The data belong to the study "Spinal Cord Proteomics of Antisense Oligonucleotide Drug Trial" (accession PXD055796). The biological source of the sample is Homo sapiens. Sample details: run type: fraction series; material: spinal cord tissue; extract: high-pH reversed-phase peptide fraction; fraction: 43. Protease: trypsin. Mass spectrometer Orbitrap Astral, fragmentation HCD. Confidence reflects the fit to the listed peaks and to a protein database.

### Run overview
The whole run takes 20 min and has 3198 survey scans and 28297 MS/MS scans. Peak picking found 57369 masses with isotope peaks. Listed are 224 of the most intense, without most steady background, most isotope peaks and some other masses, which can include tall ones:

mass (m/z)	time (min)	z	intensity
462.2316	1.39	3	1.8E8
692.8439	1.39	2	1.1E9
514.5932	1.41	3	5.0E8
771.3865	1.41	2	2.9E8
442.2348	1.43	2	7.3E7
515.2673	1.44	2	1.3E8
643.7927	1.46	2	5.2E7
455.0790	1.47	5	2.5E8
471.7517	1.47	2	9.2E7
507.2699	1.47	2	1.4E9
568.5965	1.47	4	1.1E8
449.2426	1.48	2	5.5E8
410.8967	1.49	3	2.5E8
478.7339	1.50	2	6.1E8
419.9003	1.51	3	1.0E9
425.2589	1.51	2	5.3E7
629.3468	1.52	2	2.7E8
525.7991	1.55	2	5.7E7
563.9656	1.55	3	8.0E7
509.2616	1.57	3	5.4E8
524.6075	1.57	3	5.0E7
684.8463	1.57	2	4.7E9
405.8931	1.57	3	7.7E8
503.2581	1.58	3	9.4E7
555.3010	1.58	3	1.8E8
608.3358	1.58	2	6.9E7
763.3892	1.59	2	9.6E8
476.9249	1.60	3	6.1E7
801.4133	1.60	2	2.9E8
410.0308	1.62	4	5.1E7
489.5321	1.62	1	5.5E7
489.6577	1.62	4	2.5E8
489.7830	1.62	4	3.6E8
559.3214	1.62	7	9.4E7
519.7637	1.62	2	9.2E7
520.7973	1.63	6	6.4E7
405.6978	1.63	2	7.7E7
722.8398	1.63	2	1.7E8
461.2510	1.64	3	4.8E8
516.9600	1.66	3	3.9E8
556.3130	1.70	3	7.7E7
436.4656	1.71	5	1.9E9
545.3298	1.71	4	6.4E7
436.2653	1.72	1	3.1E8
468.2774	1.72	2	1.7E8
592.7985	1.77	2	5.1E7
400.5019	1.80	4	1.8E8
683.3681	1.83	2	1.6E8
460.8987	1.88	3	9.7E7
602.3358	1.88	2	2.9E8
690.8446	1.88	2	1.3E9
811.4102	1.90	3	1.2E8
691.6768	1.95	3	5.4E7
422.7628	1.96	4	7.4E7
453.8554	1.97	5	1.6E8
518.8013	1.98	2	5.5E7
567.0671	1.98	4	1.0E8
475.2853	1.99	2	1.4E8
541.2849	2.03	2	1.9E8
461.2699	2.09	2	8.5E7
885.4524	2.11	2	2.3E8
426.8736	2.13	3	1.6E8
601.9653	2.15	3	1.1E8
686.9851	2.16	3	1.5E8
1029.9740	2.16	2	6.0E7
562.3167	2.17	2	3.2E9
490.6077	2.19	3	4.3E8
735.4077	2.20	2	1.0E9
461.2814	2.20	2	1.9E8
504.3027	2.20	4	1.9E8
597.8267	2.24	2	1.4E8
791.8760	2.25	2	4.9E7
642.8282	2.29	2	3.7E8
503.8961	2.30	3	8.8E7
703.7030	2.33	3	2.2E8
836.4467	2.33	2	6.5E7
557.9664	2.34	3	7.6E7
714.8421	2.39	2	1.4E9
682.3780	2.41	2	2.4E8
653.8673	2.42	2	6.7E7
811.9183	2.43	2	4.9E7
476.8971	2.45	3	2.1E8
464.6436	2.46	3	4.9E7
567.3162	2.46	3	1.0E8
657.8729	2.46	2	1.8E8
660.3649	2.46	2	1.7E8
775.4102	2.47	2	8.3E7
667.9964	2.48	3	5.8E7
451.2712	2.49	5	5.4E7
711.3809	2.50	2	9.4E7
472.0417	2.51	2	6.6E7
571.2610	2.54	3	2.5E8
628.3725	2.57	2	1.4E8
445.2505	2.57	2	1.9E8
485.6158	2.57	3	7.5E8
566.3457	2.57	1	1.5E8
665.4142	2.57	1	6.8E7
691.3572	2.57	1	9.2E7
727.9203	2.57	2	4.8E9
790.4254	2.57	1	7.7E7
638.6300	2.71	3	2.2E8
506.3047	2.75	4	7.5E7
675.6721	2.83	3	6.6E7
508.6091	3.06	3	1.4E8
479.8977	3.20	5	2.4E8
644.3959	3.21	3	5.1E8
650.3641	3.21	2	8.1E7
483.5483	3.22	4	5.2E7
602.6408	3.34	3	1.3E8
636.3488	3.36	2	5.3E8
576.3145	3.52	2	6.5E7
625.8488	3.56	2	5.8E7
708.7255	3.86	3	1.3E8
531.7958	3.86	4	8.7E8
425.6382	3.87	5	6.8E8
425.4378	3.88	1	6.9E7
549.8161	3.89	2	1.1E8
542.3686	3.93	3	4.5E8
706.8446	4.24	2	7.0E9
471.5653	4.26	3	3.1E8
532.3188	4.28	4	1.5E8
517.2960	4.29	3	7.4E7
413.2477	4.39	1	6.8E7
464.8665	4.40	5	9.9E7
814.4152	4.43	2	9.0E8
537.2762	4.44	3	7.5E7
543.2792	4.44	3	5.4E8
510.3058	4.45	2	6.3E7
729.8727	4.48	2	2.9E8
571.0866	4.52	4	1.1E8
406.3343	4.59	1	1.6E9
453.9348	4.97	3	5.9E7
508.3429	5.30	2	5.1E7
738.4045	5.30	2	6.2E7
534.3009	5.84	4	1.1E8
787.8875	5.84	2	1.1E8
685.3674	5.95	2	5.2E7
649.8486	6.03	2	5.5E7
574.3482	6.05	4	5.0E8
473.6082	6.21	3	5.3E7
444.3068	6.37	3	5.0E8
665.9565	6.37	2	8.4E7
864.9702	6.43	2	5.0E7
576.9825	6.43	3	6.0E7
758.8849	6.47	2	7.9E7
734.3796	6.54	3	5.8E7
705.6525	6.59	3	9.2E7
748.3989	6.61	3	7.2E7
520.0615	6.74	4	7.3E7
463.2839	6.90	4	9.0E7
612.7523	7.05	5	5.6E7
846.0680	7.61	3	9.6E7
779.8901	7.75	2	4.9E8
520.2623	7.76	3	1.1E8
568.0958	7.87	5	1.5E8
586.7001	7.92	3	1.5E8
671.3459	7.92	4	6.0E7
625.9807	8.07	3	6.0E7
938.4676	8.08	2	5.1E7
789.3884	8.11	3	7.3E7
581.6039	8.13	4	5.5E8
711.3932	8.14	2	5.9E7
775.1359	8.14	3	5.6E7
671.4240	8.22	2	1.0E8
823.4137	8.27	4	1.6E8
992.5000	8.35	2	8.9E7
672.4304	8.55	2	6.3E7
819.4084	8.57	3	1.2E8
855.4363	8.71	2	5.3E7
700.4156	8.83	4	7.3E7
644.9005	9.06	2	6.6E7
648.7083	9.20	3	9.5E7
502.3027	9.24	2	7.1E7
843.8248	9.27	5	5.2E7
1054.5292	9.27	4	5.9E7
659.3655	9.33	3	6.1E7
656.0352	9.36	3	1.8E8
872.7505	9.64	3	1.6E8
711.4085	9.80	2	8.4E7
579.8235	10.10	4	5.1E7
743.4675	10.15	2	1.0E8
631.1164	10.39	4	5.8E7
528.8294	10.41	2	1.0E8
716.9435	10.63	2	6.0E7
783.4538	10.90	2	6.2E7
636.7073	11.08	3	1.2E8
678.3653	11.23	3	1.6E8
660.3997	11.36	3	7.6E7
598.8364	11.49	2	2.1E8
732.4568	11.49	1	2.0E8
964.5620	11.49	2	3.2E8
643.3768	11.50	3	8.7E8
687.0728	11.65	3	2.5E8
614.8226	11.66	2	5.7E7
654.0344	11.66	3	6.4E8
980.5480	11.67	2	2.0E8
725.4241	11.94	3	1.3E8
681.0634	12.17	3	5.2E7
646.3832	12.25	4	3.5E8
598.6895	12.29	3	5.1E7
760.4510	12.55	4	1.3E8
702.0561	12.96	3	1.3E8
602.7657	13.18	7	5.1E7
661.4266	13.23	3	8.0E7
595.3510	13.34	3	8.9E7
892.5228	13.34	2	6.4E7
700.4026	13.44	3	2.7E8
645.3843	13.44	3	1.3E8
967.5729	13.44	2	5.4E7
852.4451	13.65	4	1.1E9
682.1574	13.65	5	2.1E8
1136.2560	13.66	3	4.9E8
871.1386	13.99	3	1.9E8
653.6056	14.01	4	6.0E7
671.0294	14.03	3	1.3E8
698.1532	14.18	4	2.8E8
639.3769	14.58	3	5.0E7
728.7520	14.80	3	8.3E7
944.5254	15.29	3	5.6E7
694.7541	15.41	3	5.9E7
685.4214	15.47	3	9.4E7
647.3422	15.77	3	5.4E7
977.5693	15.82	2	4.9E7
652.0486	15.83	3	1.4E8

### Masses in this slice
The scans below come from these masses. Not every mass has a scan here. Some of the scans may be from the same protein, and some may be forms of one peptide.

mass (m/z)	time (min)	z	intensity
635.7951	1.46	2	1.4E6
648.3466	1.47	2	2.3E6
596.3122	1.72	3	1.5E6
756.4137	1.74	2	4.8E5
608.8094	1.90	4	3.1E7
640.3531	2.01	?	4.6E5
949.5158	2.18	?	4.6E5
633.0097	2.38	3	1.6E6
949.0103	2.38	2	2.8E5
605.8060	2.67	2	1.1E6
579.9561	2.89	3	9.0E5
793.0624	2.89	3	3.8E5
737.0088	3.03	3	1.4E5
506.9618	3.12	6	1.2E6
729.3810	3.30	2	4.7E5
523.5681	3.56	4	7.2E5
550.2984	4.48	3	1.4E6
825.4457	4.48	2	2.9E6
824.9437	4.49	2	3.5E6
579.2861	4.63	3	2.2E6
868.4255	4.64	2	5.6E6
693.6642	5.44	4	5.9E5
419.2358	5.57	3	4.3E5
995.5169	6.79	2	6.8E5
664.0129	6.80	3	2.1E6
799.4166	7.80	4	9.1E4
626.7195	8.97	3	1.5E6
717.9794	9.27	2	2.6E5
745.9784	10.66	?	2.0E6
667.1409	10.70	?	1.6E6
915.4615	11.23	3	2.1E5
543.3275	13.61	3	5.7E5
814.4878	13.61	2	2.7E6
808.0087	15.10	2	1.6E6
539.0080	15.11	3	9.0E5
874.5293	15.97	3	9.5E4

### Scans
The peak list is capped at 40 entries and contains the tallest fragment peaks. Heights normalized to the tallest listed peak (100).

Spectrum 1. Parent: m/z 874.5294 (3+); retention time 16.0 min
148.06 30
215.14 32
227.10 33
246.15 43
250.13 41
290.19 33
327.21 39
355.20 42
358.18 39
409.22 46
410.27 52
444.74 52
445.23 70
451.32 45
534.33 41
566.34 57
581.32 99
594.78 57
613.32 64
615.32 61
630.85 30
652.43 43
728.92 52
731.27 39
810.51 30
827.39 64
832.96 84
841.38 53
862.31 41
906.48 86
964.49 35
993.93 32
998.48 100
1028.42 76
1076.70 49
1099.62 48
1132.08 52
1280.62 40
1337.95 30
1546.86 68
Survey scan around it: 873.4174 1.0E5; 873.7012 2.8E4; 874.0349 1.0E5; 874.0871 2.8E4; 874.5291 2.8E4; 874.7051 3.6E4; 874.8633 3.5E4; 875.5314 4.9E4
Identified fragments:
  451.32 y1
  906.48 b6
  1076.70 y7
Match: [+304.2071]-VSQSEALQILTAASILQIK[+304.2071] 60%

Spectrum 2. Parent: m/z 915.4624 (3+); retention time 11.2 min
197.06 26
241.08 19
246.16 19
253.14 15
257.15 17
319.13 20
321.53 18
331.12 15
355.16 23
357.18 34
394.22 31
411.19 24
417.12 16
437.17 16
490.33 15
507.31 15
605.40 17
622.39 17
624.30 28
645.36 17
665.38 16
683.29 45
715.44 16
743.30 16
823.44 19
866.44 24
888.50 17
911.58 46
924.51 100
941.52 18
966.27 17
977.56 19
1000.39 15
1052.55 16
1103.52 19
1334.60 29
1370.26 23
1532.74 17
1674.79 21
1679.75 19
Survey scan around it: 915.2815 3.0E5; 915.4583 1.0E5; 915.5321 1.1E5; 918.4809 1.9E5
Identified fragments:
  246.16 y2
  507.31 b2
  823.44 b5
  924.51 b6
  1679.75 b13-H2O
Match: [+304.2071]-TTTTNTQ[+0.9840]VEGDDEAAFLERLAR at M+1 25% or [+304.2071]-TTTTNTQVEGDDEAAFLERLAR at M+2 20%
The extra dalton could be deamidation or an isotope peak.

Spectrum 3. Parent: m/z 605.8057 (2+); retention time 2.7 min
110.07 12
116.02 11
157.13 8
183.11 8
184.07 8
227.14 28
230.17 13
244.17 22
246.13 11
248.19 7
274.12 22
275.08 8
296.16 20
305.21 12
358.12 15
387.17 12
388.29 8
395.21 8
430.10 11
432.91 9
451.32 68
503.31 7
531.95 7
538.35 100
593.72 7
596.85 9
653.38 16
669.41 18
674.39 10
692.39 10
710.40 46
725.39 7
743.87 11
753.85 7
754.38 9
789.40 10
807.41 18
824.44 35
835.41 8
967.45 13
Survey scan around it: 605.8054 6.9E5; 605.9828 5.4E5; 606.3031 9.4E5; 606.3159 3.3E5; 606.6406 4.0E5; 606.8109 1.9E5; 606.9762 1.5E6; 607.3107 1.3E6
Identified fragments:
  227.14 b2
  246.13 int LC[+57.0215]-CO
  274.12 int LC[+57.0215]
  275.08 int C[+57.0215]N
  305.21 tag ion
  387.17 b3
  451.32 y1
  538.35 y2
  653.38 y3
  692.39 y4-H2O
  710.40 y4
  807.41 y5-NH3
  824.44 y5
  967.45 y6-NH3
Match: [+42.0106]-ALC[+57.0215]NGDSK[+304.2071] 99%

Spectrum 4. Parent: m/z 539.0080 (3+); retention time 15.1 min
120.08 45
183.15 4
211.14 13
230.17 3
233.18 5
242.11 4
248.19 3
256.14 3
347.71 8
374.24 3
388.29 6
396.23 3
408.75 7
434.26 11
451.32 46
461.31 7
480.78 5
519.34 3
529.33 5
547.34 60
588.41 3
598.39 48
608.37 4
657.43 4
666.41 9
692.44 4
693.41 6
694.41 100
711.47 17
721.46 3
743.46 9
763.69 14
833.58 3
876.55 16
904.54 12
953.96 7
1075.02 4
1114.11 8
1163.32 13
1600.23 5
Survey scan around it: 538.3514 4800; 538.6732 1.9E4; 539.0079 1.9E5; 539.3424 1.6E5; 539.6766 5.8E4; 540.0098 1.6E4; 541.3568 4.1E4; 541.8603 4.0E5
Identified fragments:
  120.08 imm(F)
  183.15 int PL-CO
  211.14 int PL
  374.24 int LLF
  434.26 b1
  451.32 y1
  461.31 y5(2+)
  519.34 a2
  529.33 b2-H2O
  547.34 b2
  598.39 y2
  666.41 a3
  694.41 b3
  711.47 y3
  876.55 a5
  904.54 b5
Match: [+304.2071]-ELFPLLFK[+304.2071] 99%

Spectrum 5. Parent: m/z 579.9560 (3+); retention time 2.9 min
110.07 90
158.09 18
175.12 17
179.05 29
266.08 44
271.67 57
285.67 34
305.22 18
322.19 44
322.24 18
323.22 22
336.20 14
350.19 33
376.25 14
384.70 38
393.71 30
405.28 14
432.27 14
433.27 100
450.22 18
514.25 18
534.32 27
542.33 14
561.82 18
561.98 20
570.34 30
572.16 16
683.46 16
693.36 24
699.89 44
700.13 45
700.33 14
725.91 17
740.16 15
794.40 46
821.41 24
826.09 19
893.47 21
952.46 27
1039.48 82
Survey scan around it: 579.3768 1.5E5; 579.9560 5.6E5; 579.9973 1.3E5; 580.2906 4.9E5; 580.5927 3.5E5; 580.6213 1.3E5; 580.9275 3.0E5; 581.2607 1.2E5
Identified fragments:
  110.07 imm(H)
  158.09 y1-NH3
  175.12 y1
  285.67 b2(2+)
  322.19 y2
  350.19 b3(2+)
  384.70 b4-H2O(2+)
  393.71 b4(2+)
  405.28 a1
  433.27 b1
  450.22 b5-H2O(2+)
  514.25 b6-H2O(2+)
  542.33 a2
  570.34 b2
  693.36 y5
  700.33 b9-NH3(2+)
  821.41 y6
  952.46 y7
  1039.48 y8
Match: [+304.2071]-QHESMQELEFR 99%

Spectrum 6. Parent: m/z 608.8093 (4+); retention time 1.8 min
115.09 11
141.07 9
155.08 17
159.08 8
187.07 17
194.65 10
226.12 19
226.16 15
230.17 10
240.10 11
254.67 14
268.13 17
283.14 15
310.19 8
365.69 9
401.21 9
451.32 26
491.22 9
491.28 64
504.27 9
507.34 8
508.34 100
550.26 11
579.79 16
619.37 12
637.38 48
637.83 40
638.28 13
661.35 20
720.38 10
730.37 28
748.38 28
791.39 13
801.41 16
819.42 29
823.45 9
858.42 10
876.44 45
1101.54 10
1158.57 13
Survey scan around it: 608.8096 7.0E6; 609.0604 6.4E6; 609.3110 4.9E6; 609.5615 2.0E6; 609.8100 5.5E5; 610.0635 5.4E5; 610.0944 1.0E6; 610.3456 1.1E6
Identified fragments:
  141.07 int SA-H2O
  155.08 int GP
  159.08 int SA
  187.07 int GE
  226.12 int PQ
  226.16 y1(2+)
  254.67 y2(2+)
  268.13 int GPP[+15.9949]
  283.14 int GPQ
  310.19 y3-H2O(2+)
  451.32 y1
  491.28 b2
  504.27 y7(2+)
  508.34 y2
  550.26 int PQGPP[+15.9949]G
  619.37 y3-H2O
  637.38 y3
  637.83 y10(2+)
  661.35 b4
  720.38 a5
  730.37 y12(2+)
  748.38 b5
  801.41 b6-H2O
  819.42 b6
  823.45 y5
  858.42 b7-H2O
  876.44 b7
  1101.54 b9
  1158.57 b10
Match: [+304.2071]-GEP[+15.9949]GSAGPQGPP[+15.9949]GPSGEEGK[+304.2071] 65%

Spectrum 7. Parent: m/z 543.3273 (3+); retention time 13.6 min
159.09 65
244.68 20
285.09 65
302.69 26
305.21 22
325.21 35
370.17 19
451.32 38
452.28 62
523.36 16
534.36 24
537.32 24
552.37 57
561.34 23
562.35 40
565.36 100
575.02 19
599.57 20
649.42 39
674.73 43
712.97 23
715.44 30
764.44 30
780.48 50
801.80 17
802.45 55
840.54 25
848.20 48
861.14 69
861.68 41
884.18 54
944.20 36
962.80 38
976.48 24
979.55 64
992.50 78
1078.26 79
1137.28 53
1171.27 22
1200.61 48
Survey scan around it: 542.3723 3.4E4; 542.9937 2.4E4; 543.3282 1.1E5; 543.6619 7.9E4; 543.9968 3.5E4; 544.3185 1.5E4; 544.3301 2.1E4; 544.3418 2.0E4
Identified fragments:
  159.09 imm(W)
  305.21 tag ion
  325.21 y3(2+)
  451.32 y1
  452.28 b1
  534.36 y2-H2O
  537.32 p-H2O(3+)
  552.37 y2
  565.36 b2
  649.42 y3
  764.44 y4
  979.55 b5
Match: [+304.2071]-FLLWDPTK[+304.2071] 99%

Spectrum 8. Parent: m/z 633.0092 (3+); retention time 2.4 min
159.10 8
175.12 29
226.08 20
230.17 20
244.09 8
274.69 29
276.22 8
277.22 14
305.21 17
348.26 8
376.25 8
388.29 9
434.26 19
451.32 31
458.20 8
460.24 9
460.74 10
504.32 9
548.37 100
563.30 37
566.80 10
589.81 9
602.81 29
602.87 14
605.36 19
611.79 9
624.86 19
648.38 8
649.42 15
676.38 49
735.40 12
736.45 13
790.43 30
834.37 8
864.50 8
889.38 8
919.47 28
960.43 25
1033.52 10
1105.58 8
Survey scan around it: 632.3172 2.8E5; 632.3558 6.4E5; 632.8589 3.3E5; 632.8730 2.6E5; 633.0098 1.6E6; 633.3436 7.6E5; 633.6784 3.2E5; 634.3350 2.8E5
Identified fragments:
  226.08 int NE-H2O
  244.09 int NE
  274.69 y2(2+)
  305.21 tag ion
  434.26 b1
  451.32 y1
  548.37 y2
  563.30 b2
  602.81 y8-NH3(2+)
  648.38 a3
  649.42 y3
  676.38 b3
  736.45 y4
  790.43 b4
  864.50 y5
  919.47 b5
  1033.52 b6
Match: [+304.2071]-EELNENQSTPK[+304.2071] 99%

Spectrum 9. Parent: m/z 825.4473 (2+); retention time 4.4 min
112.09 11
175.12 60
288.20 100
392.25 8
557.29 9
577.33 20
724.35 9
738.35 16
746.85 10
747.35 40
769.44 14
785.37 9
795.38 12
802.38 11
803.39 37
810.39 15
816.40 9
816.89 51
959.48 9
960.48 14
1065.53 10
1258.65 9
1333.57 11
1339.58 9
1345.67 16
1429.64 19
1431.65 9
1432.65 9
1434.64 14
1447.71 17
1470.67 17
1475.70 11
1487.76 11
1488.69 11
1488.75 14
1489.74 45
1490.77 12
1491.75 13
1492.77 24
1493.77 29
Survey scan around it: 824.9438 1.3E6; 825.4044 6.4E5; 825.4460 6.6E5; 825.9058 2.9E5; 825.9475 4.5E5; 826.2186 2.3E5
Identified fragments:
  112.09 imm(R-NH3)
  175.12 y1
  288.20 y2
  392.25 b1
  577.33 b3
  959.48 y8
Match: [+304.2071]-SGQLGIQEEDLR at M+1 65%

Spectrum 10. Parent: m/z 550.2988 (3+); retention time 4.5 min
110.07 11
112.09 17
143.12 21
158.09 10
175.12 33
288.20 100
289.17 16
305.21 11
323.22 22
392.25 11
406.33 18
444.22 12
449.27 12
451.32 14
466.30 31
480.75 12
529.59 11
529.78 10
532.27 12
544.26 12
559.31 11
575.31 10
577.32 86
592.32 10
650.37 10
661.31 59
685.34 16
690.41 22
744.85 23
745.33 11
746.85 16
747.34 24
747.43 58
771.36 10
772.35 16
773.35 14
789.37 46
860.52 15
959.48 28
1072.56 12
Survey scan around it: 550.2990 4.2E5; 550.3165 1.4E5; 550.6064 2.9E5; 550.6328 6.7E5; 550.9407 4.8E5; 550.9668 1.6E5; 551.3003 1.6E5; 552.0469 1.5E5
Identified fragments:
  112.09 imm(R-NH3)
  158.09 y1-NH3
  175.12 y1
  288.20 y2
  305.21 tag ion
  392.25 b1
  449.27 b2
  532.27 y4
  559.31 b3-H2O
  577.32 b3
  661.31 y5
  690.41 b4
  747.43 b5
  771.36 y6-H2O
  789.37 y6
  860.52 b6
  959.48 y8
  1072.56 y9
Match: [+304.2071]-SGQLGIQEEDLR 99%

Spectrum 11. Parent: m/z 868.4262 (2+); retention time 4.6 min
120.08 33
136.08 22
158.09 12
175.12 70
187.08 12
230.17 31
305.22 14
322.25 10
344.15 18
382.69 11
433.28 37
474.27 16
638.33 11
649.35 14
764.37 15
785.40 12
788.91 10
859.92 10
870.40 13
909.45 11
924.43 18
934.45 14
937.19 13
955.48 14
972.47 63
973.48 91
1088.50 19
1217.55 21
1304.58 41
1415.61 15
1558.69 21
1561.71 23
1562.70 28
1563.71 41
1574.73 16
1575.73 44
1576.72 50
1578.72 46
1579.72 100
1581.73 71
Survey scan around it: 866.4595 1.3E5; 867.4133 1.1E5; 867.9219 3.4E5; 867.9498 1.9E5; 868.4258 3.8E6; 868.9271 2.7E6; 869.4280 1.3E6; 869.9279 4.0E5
Identified fragments:
  120.08 imm(F)
  136.08 imm(Y)
  158.09 y1-NH3
  175.12 y1
  305.22 tag ion
  344.15 y3-NH3
  433.28 b1
  474.27 y4
  649.35 b3
  764.37 b4
  859.92 p-NH3(2+)
  934.45 b6-H2O
  972.47 y8
  1561.71 b11
Match: [+304.2071]-QSEDSTFYLGER 90%

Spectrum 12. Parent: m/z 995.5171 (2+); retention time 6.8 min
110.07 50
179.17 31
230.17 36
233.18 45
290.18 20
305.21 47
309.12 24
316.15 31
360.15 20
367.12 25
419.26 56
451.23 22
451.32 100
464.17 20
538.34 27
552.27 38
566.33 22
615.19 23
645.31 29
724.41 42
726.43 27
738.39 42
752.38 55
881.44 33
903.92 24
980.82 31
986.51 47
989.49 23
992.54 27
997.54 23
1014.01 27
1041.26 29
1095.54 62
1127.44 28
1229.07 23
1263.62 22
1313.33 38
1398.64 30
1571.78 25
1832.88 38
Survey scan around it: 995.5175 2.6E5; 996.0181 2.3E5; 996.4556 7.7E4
Identified fragments:
  419.26 b1
  451.32 y1
  538.34 a2
  566.33 b2
  752.38 b4
  881.44 b5
  986.51 p-H2O(2+)
  992.54 y6-H2O
  1095.54 b7
  1571.78 y11
Match: [+304.2071]-NFGEEVDDESLK[+304.2071] 99%

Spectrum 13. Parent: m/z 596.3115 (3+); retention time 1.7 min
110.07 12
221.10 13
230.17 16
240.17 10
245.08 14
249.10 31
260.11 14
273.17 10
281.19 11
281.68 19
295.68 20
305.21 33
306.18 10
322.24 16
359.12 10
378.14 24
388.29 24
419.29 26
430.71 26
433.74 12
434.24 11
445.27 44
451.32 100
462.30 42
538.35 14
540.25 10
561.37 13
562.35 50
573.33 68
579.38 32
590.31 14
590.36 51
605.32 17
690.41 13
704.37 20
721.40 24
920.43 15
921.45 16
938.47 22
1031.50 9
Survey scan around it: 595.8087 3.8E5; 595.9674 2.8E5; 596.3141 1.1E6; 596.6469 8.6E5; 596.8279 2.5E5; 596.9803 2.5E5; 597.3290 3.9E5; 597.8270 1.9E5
Identified fragments:
  245.08 int DE
  260.11 int QM
  281.68 y2-NH3(2+)
  295.68 b2(2+)
  305.21 tag ion
  359.12 int QDD
  451.32 y1
  462.30 b1
  540.25 b6(2+)
  561.37 y2-H2O
  573.33 b2-NH3
  579.38 y2
  590.31 p-H2O(3+)
  590.36 b2
  690.41 y3-H2O
  704.37 b3-NH3
  721.40 b3
  921.45 y5-NH3
  938.47 y5
Match: [+304.2071]-R[+0.9840]QMQDDEQK[+304.2071] 90%

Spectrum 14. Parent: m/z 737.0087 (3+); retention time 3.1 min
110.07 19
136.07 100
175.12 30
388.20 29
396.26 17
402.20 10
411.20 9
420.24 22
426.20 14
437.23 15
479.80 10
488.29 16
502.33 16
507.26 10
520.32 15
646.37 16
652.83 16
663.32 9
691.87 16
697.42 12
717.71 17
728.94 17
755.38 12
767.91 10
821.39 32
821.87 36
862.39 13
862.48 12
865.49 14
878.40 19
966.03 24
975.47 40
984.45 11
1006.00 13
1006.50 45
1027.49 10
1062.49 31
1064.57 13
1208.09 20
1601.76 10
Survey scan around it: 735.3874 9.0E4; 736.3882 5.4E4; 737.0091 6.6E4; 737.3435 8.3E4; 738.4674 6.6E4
Identified fragments:
  136.07 imm(Y)
  175.12 y1
  420.24 b1
  663.32 b3
  821.39 b5
  878.40 y7
  975.47 y8
  984.45 b6
  1062.49 y9
Match: [+304.2071]-N[+0.9840]NEGTYYSPNYNPQSR 95%

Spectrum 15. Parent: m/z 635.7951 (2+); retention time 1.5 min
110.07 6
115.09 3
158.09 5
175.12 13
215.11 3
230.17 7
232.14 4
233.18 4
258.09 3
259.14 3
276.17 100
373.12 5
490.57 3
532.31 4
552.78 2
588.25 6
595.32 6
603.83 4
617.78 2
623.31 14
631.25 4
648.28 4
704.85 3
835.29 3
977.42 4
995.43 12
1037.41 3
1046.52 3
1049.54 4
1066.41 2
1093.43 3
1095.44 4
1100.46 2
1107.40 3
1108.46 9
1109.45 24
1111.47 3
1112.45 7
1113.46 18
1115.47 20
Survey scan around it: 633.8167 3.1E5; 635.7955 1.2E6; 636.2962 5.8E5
Identified fragments:
  158.09 y1-NH3
  175.12 y1
  258.09 int C[+57.0215]P
  259.14 y2-NH3
  276.17 y2
  373.12 int PC[+57.0215]D
  595.32 a3
  623.31 b3
  631.25 y5-NH3
  648.28 y5
  977.42 b6-H2O
  995.43 b6
Match: [+304.2071]-GTC[+57.0215]PC[+57.0215]DTR 90%

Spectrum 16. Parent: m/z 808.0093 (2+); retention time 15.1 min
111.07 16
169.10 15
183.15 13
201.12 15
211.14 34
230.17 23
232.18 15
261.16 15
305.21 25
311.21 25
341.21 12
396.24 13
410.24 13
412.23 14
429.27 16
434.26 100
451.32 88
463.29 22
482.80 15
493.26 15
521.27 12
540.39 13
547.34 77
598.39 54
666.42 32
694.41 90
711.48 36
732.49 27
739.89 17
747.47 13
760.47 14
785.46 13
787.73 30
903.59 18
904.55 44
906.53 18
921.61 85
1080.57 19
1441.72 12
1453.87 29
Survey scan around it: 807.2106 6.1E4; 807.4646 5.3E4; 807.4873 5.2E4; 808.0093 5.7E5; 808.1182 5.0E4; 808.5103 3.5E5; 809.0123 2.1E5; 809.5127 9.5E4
The same neutral mass as scan 4, in a different charge state and at about the same time. The peaks in common include that scan's b1, b2, b3, b5, y1, y2 and y3.
Identified fragments:
  261.16 int LF
  305.21 tag ion
  434.26 b1
  451.32 y1
  547.34 b2
  598.39 y2
  666.42 a3
  694.41 b3
  711.48 y3
  904.55 b5
  921.61 y5
Match: [+304.2071]-ELFPLLFK[+304.2071] 99%

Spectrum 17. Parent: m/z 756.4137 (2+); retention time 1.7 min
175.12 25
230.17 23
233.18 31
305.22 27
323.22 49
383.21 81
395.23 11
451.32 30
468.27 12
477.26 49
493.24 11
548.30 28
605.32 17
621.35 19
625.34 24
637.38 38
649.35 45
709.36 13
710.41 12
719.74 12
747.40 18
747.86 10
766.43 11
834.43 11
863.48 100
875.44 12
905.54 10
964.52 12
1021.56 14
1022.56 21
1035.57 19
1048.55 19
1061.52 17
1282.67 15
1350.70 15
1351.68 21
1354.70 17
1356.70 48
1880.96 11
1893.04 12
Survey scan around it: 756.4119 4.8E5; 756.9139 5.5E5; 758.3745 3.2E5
Identified fragments:
  305.22 tag ion
  451.32 y1
  477.26 b2
  548.30 b3
  637.38 y3
  649.35 b4
  747.40 p-H2O(2+)
  766.43 y4
  863.48 y5
  875.44 b6
  964.52 y6
  1035.57 y7
Match: [+304.2071]-GDATPEGEK[+304.2071] 99%

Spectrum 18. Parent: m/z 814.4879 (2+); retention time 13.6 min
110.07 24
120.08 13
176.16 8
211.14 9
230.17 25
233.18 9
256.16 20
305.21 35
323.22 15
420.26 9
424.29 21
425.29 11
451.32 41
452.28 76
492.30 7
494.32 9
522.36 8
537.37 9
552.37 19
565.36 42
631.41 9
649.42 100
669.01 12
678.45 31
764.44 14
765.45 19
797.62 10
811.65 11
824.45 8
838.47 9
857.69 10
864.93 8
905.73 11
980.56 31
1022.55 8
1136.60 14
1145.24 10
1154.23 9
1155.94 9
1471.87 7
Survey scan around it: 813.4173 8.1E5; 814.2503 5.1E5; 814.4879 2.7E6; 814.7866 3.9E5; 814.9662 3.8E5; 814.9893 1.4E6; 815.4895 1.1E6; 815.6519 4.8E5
Same neutral mass as scan 7, at another charge and at about the same time. The peaks in common include that scan's b1, b2, y1, y2, y3 and y4.
Identified fragments:
  120.08 imm(F)
  305.21 tag ion
  424.29 a1
  451.32 y1
  452.28 b1
  537.37 a2
  552.37 y2
  565.36 b2
  631.41 y3-H2O
  649.42 y3
  678.45 b3
  764.44 y4
Match: [+304.2071]-FLLWDPTK[+304.2071] 99%

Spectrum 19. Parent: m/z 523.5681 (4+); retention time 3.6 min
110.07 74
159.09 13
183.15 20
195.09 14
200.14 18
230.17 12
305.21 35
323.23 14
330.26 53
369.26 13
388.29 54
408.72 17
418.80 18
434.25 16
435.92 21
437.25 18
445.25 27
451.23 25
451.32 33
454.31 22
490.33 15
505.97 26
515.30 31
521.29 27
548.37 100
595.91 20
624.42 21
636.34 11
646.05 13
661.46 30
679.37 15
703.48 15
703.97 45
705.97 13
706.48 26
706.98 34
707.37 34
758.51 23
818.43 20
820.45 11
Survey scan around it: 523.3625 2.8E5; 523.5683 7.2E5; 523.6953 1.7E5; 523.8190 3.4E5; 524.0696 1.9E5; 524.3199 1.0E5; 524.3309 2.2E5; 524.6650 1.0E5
Identified fragments:
  110.07 imm(H)
  159.09 imm(W)
  195.09 int HG
  305.21 tag ion
  434.25 b1
  445.25 b6(3+)
  451.23 b5(2+)
  451.32 y1
  490.33 int GK[+304.2071]
  515.30 b8(3+)
  521.29 b2
  548.37 y2
  595.91 y5(2+)
  624.42 y6(2+)
  661.46 y3
  679.37 a3
  707.37 b3
  758.51 y4
Match: [+304.2071]-ESWHGK[+304.2071]PLPK[+304.2071] 99%

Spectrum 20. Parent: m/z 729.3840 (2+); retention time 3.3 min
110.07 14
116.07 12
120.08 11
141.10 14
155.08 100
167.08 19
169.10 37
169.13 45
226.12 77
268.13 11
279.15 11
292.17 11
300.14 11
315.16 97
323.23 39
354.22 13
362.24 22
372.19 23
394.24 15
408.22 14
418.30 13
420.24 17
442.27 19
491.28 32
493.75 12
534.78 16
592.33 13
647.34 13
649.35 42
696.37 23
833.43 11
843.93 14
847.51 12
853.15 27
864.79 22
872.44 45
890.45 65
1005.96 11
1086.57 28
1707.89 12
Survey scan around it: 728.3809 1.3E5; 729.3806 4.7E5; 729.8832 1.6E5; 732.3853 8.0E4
Identified fragments:
  226.12 int GPA
  315.16 y4
  362.24 b1
  372.19 y5
  491.28 b2
  592.33 b3
  649.35 b4
  833.43 b6
  872.44 b7-H2O
  890.45 b7
  1086.57 b9
Match: [+304.2071]-GETGPSGPVGPAGA 99%

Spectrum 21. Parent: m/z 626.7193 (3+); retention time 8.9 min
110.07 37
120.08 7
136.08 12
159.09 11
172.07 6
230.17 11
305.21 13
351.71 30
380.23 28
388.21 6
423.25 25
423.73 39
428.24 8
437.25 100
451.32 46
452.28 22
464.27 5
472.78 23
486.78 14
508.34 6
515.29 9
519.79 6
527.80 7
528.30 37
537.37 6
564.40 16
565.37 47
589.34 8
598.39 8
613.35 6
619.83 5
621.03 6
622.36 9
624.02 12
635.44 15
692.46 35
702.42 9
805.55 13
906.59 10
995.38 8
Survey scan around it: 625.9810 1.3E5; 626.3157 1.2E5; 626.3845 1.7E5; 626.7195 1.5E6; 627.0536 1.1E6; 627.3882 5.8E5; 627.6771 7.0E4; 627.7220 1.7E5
Identified fragments:
  110.07 imm(H)
  120.08 imm(F)
  172.07 int GN
  305.21 tag ion
  351.71 b3(2+)
  380.23 b4(2+)
  428.24 b5-H2O(2+)
  437.25 b5(2+)
  451.32 y1
  452.28 b1
  486.78 b6(2+)
  528.30 b7-H2O(2+)
  537.37 a2
  564.40 y2
  565.37 b2
  613.35 b9-H2O(2+)
  622.36 b9(2+)
  635.44 y3
  692.46 y4
  702.42 b3
  805.55 y5
  906.59 y6
Match: [+304.2071]-FLHGNVTLGALK[+304.2071] 99%

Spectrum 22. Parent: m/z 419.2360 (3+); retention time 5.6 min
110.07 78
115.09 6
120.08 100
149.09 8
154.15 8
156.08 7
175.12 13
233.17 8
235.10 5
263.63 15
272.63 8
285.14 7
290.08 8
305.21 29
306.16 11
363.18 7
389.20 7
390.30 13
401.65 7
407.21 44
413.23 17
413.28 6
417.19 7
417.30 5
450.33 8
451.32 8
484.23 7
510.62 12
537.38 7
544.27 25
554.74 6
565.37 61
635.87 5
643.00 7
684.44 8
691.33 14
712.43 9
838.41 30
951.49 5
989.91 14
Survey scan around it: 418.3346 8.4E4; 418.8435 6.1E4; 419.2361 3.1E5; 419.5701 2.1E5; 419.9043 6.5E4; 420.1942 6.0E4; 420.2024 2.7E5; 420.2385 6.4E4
Identified fragments:
  110.07 imm(H)
  120.08 imm(F)
  175.12 y1
  263.63 y4-H2O(2+)
  272.63 y4(2+)
  285.14 int FH
  305.21 tag ion
  306.16 y2
  389.20 y3-H2O
  390.30 a1
  407.21 y3
  413.23 p-H2O(3+)
  537.38 a2
  544.27 y4
  565.37 b2
  684.44 a3
  691.33 y5
  712.43 b3
  838.41 y6
Match: [+304.2071]-LFFHTMR 99%

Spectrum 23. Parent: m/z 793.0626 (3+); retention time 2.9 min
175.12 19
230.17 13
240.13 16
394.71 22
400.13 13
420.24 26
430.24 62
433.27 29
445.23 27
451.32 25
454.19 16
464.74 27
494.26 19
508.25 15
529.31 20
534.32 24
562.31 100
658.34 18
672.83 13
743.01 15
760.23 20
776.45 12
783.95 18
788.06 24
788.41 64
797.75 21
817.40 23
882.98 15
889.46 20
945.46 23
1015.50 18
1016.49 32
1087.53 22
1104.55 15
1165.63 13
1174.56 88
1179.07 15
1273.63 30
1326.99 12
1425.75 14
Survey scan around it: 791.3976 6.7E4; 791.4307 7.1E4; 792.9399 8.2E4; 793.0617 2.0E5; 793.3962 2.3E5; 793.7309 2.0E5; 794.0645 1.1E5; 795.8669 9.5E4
Identified fragments:
  175.12 y1
  430.24 y4
  433.27 b2
  529.31 y5
  534.32 a3
  562.31 b3
  672.83 y13(2+)
  788.41 b5
  817.40 y7
  889.46 b6
  945.46 y8
  1015.50 b8-H2O
  1016.49 y9
  1087.53 y10
  1104.55 b9
  1174.56 y11
  1273.63 y12
Match: [+304.2071]-GAEPETGSAVSAAQC[+57.0215]QVGPTR 99%

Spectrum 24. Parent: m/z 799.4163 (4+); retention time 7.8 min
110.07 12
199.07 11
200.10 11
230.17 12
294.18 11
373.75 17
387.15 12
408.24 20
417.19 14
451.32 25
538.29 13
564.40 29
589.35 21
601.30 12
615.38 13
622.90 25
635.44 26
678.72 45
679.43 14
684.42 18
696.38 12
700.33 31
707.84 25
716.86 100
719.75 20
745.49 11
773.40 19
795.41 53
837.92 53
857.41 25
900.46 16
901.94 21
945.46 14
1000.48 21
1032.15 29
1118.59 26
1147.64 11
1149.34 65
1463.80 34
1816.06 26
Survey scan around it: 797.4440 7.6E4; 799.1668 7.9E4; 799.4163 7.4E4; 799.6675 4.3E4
Identified fragments:
  373.75 y4-NH3(2+)
  387.15 int QEE
  451.32 y1
  564.40 y2
  635.44 y3
  696.38 y9(2+)
  707.84 b11-H2O(2+)
  716.86 b11(2+)
  745.49 y4-H2O
  773.40 b12(2+)
  901.94 b14(2+)
Match: [+304.2071]-RVPGQGSSEDDLQEEEQIEQAIK[+304.2071] at M+1 90%

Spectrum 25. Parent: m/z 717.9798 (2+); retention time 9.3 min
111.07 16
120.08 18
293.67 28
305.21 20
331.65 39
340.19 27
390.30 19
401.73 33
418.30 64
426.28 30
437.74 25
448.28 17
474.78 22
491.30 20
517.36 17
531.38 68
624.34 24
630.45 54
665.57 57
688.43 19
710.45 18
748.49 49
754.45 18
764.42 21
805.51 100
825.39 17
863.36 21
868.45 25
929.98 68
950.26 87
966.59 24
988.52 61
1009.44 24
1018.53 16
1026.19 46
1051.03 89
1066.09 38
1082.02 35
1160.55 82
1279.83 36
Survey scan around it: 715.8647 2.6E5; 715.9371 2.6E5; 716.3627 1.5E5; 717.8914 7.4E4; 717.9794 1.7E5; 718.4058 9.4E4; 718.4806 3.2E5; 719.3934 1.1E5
Identified fragments:
  305.21 tag ion
  390.30 a1
  418.30 b1
  531.38 b2
  630.45 b3
  748.49 y4
  805.51 y5
Match: [+304.2071]-ILVGPSLK[+304.2071] 95%

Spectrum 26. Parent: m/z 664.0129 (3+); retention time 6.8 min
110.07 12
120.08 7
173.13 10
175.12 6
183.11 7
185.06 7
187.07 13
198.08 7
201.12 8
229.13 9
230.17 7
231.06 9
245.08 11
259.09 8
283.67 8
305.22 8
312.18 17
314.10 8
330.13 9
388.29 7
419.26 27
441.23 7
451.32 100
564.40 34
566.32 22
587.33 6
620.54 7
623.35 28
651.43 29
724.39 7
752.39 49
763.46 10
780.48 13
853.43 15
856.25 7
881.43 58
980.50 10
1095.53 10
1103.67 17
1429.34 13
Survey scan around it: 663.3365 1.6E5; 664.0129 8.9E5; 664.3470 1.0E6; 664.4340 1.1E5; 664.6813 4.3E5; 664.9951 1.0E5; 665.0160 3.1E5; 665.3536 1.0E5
Same neutral mass as scan 12, in a different charge state and at about the same time. Shared peaks include that scan's b1, b2, b4, b5, b7 and y1.
Identified fragments:
  120.08 imm(F)
  173.13 int SL-CO
  183.11 int SL-H2O
  187.07 int GE
  201.12 int SL
  231.06 int DD
  245.08 int DE
  259.09 int EE
  305.22 tag ion
  330.13 int VDD
  419.26 b1
  451.32 y1
  564.40 y2
  566.32 b2
  623.35 b3
  651.43 y3
  724.39 a4
  752.39 b4
  780.48 y4
  853.43 a5
  881.43 b5
  980.50 b6
  1095.53 b7
Match: [+304.2071]-NFGEEVDDESLK[+304.2071] 99%

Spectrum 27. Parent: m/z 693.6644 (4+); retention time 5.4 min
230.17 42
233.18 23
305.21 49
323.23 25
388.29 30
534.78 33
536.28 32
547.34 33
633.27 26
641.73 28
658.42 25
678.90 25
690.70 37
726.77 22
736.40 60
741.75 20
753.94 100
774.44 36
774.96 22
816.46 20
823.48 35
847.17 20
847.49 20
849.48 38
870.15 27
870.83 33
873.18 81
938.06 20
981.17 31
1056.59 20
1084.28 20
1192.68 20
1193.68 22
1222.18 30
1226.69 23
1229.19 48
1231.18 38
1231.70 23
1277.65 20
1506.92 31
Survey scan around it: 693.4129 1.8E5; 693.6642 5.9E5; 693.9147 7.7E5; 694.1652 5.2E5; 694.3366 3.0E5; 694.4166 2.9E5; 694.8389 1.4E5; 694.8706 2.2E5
Identified fragments:
  305.21 tag ion
  536.28 b2
  641.73 b9(3+)
  658.42 int K[+304.2071]PQ
  736.40 b4
  753.94 y7(2+)
  774.44 b12(3+)
  849.48 y4
  1506.92 y7
Match: [+304.2071]-AC[+57.0215]ISPK[+304.2071]PQK[+304.2071]PWDK[+304.2071] 35%

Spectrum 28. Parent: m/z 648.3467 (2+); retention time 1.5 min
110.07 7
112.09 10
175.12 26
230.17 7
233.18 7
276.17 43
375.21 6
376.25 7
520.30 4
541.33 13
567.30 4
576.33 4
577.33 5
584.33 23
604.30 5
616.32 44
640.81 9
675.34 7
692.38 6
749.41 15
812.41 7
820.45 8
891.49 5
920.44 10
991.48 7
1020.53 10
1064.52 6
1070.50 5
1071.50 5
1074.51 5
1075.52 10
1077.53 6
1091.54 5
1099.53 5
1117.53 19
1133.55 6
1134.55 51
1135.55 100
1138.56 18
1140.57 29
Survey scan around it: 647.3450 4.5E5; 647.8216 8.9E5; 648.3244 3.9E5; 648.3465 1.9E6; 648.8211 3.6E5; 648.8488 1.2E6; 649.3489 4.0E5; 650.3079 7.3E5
Identified fragments:
  112.09 imm(R-NH3)
  175.12 y1
  276.17 y2
  376.25 b1
  520.30 b3
  604.30 y6
  675.34 y7
  692.38 b5
  749.41 b6
  820.45 b7
  891.49 b8
  920.44 y10
  1020.53 b9
Match: [+304.2071]-AGSTAGAAETR 99%

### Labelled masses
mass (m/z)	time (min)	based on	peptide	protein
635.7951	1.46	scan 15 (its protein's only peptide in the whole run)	[+304.2071]-GTC[+57.0215]PC[+57.0215]DTR	CACNA2D1 (rests on one peptide)
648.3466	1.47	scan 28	[+304.2071]-AGSTAGAAETR	PALM
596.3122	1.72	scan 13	[+304.2071]-R[+0.9840]QMQDDEQK[+304.2071]	PALM
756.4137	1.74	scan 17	[+304.2071]-GDATPEGEK[+304.2071]	HYOU1
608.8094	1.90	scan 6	[+304.2071]-GEP[+15.9949]GSAGPQGPP[+15.9949]GPSGEEGK[+304.2071] (uncertain)	COL1A2, if the peptide is right
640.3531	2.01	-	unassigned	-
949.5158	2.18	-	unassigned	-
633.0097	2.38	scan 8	[+304.2071]-EELNENQSTPK[+304.2071]	TAOK1
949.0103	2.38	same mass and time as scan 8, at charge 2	[+304.2071]-EELNENQSTPK[+304.2071]	TAOK1
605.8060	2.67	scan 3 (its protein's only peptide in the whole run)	[+42.0106]-ALC[+57.0215]NGDSK[+304.2071]	GMPS (rests on one peptide)
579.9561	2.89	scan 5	[+304.2071]-QHESMQELEFR	TAOK1
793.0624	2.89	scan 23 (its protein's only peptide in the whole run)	[+304.2071]-GAEPETGSAVSAAQC[+57.0215]QVGPTR	EIF2B4 (rests on one peptide)
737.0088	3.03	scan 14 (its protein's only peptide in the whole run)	[+304.2071]-N[+0.9840]NEGTYYSPNYNPQSR	CP (rests on one peptide)
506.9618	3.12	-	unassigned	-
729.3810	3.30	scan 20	[+304.2071]-GETGPSGPVGPAGA	COL1A2
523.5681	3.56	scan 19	[+304.2071]-ESWHGK[+304.2071]PLPK[+304.2071]	TKT
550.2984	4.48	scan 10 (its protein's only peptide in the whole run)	[+304.2071]-SGQLGIQEEDLR	SCG2 (rests on one peptide)
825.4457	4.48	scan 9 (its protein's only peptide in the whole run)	[+304.2071]-SGQLGIQEEDLR at M+1 (uncertain)	SCG2, if the peptide is right (rests on one peptide)
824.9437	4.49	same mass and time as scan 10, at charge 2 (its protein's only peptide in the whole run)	[+304.2071]-SGQLGIQEEDLR	SCG2 (rests on one peptide)
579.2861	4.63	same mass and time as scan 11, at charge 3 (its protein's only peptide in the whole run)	[+304.2071]-QSEDSTFYLGER	CP (rests on one peptide)
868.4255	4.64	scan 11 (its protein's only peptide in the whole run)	[+304.2071]-QSEDSTFYLGER	CP (rests on one peptide)
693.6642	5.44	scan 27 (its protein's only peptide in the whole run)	[+304.2071]-AC[+57.0215]ISPK[+304.2071]PQK[+304.2071]PWDK[+304.2071] (only a guess)	LYN, if the peptide is right (rests on one peptide)
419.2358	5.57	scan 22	[+304.2071]-LFFHTMR	TKT
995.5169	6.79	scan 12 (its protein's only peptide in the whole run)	[+304.2071]-NFGEEVDDESLK[+304.2071]	PABPC4 (rests on one peptide)
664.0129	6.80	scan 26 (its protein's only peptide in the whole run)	[+304.2071]-NFGEEVDDESLK[+304.2071]	PABPC4 (rests on one peptide)
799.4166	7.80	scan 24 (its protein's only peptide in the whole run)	[+304.2071]-RVPGQGSSEDDLQEEEQIEQAIK[+304.2071] at M+1	SCG2 (rests on one peptide)
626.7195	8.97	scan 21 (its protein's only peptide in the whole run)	[+304.2071]-FLHGNVTLGALK[+304.2071]	UBL3 (rests on one peptide)
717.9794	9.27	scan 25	[+304.2071]-ILVGPSLK[+304.2071]	CACNB1
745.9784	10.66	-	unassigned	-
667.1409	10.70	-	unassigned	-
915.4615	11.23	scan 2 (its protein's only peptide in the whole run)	[+304.2071]-TTTTNTQ[+0.9840]VEGDDEAAFLERLAR at M+1 (only a guess)	CALD1, if the peptide is right (rests on one peptide)
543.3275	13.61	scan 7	[+304.2071]-FLLWDPTK[+304.2071]	BLVRB
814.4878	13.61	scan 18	[+304.2071]-FLLWDPTK[+304.2071]	BLVRB
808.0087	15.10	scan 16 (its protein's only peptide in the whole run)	[+304.2071]-ELFPLLFK[+304.2071]	LRRC14 (rests on one peptide)
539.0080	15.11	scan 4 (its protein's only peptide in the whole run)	[+304.2071]-ELFPLLFK[+304.2071]	LRRC14 (rests on one peptide)
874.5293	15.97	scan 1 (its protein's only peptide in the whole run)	[+304.2071]-VSQSEALQILTAASILQIK[+304.2071] (uncertain)	ZBTB20, if the peptide is right (rests on one peptide)

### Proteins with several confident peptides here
- Scans 5 and 8: 2 peptides of Serine/threonine-protein kinase TAO1 (TAOK1, Q7L7X3). These scans cover residues 568-578 and 655-665 of its 1001 residues.
- Scans 10 and 24: 2 peptides of Secretogranin-2 (SCG2, P13521). These scans cover residues 285-296 and 526-548 of its 617 residues. Scan 9 may belong here too.
- Scans 11 and 14: 2 peptides of Ceruloplasmin (CP, P00450). These scans cover residues 485-500 and 721-732 of its 1065 residues.
- Scans 13 and 28: 2 peptides of Paralemmin-1 (PALM, O75781). These scans cover residues 72-80 and 247-257 of its 387 residues.
- Scans 19 and 22: 2 peptides of Transketolase (TKT, P29401). These scans cover residues 51-57 and 255-264 of its 623 residues.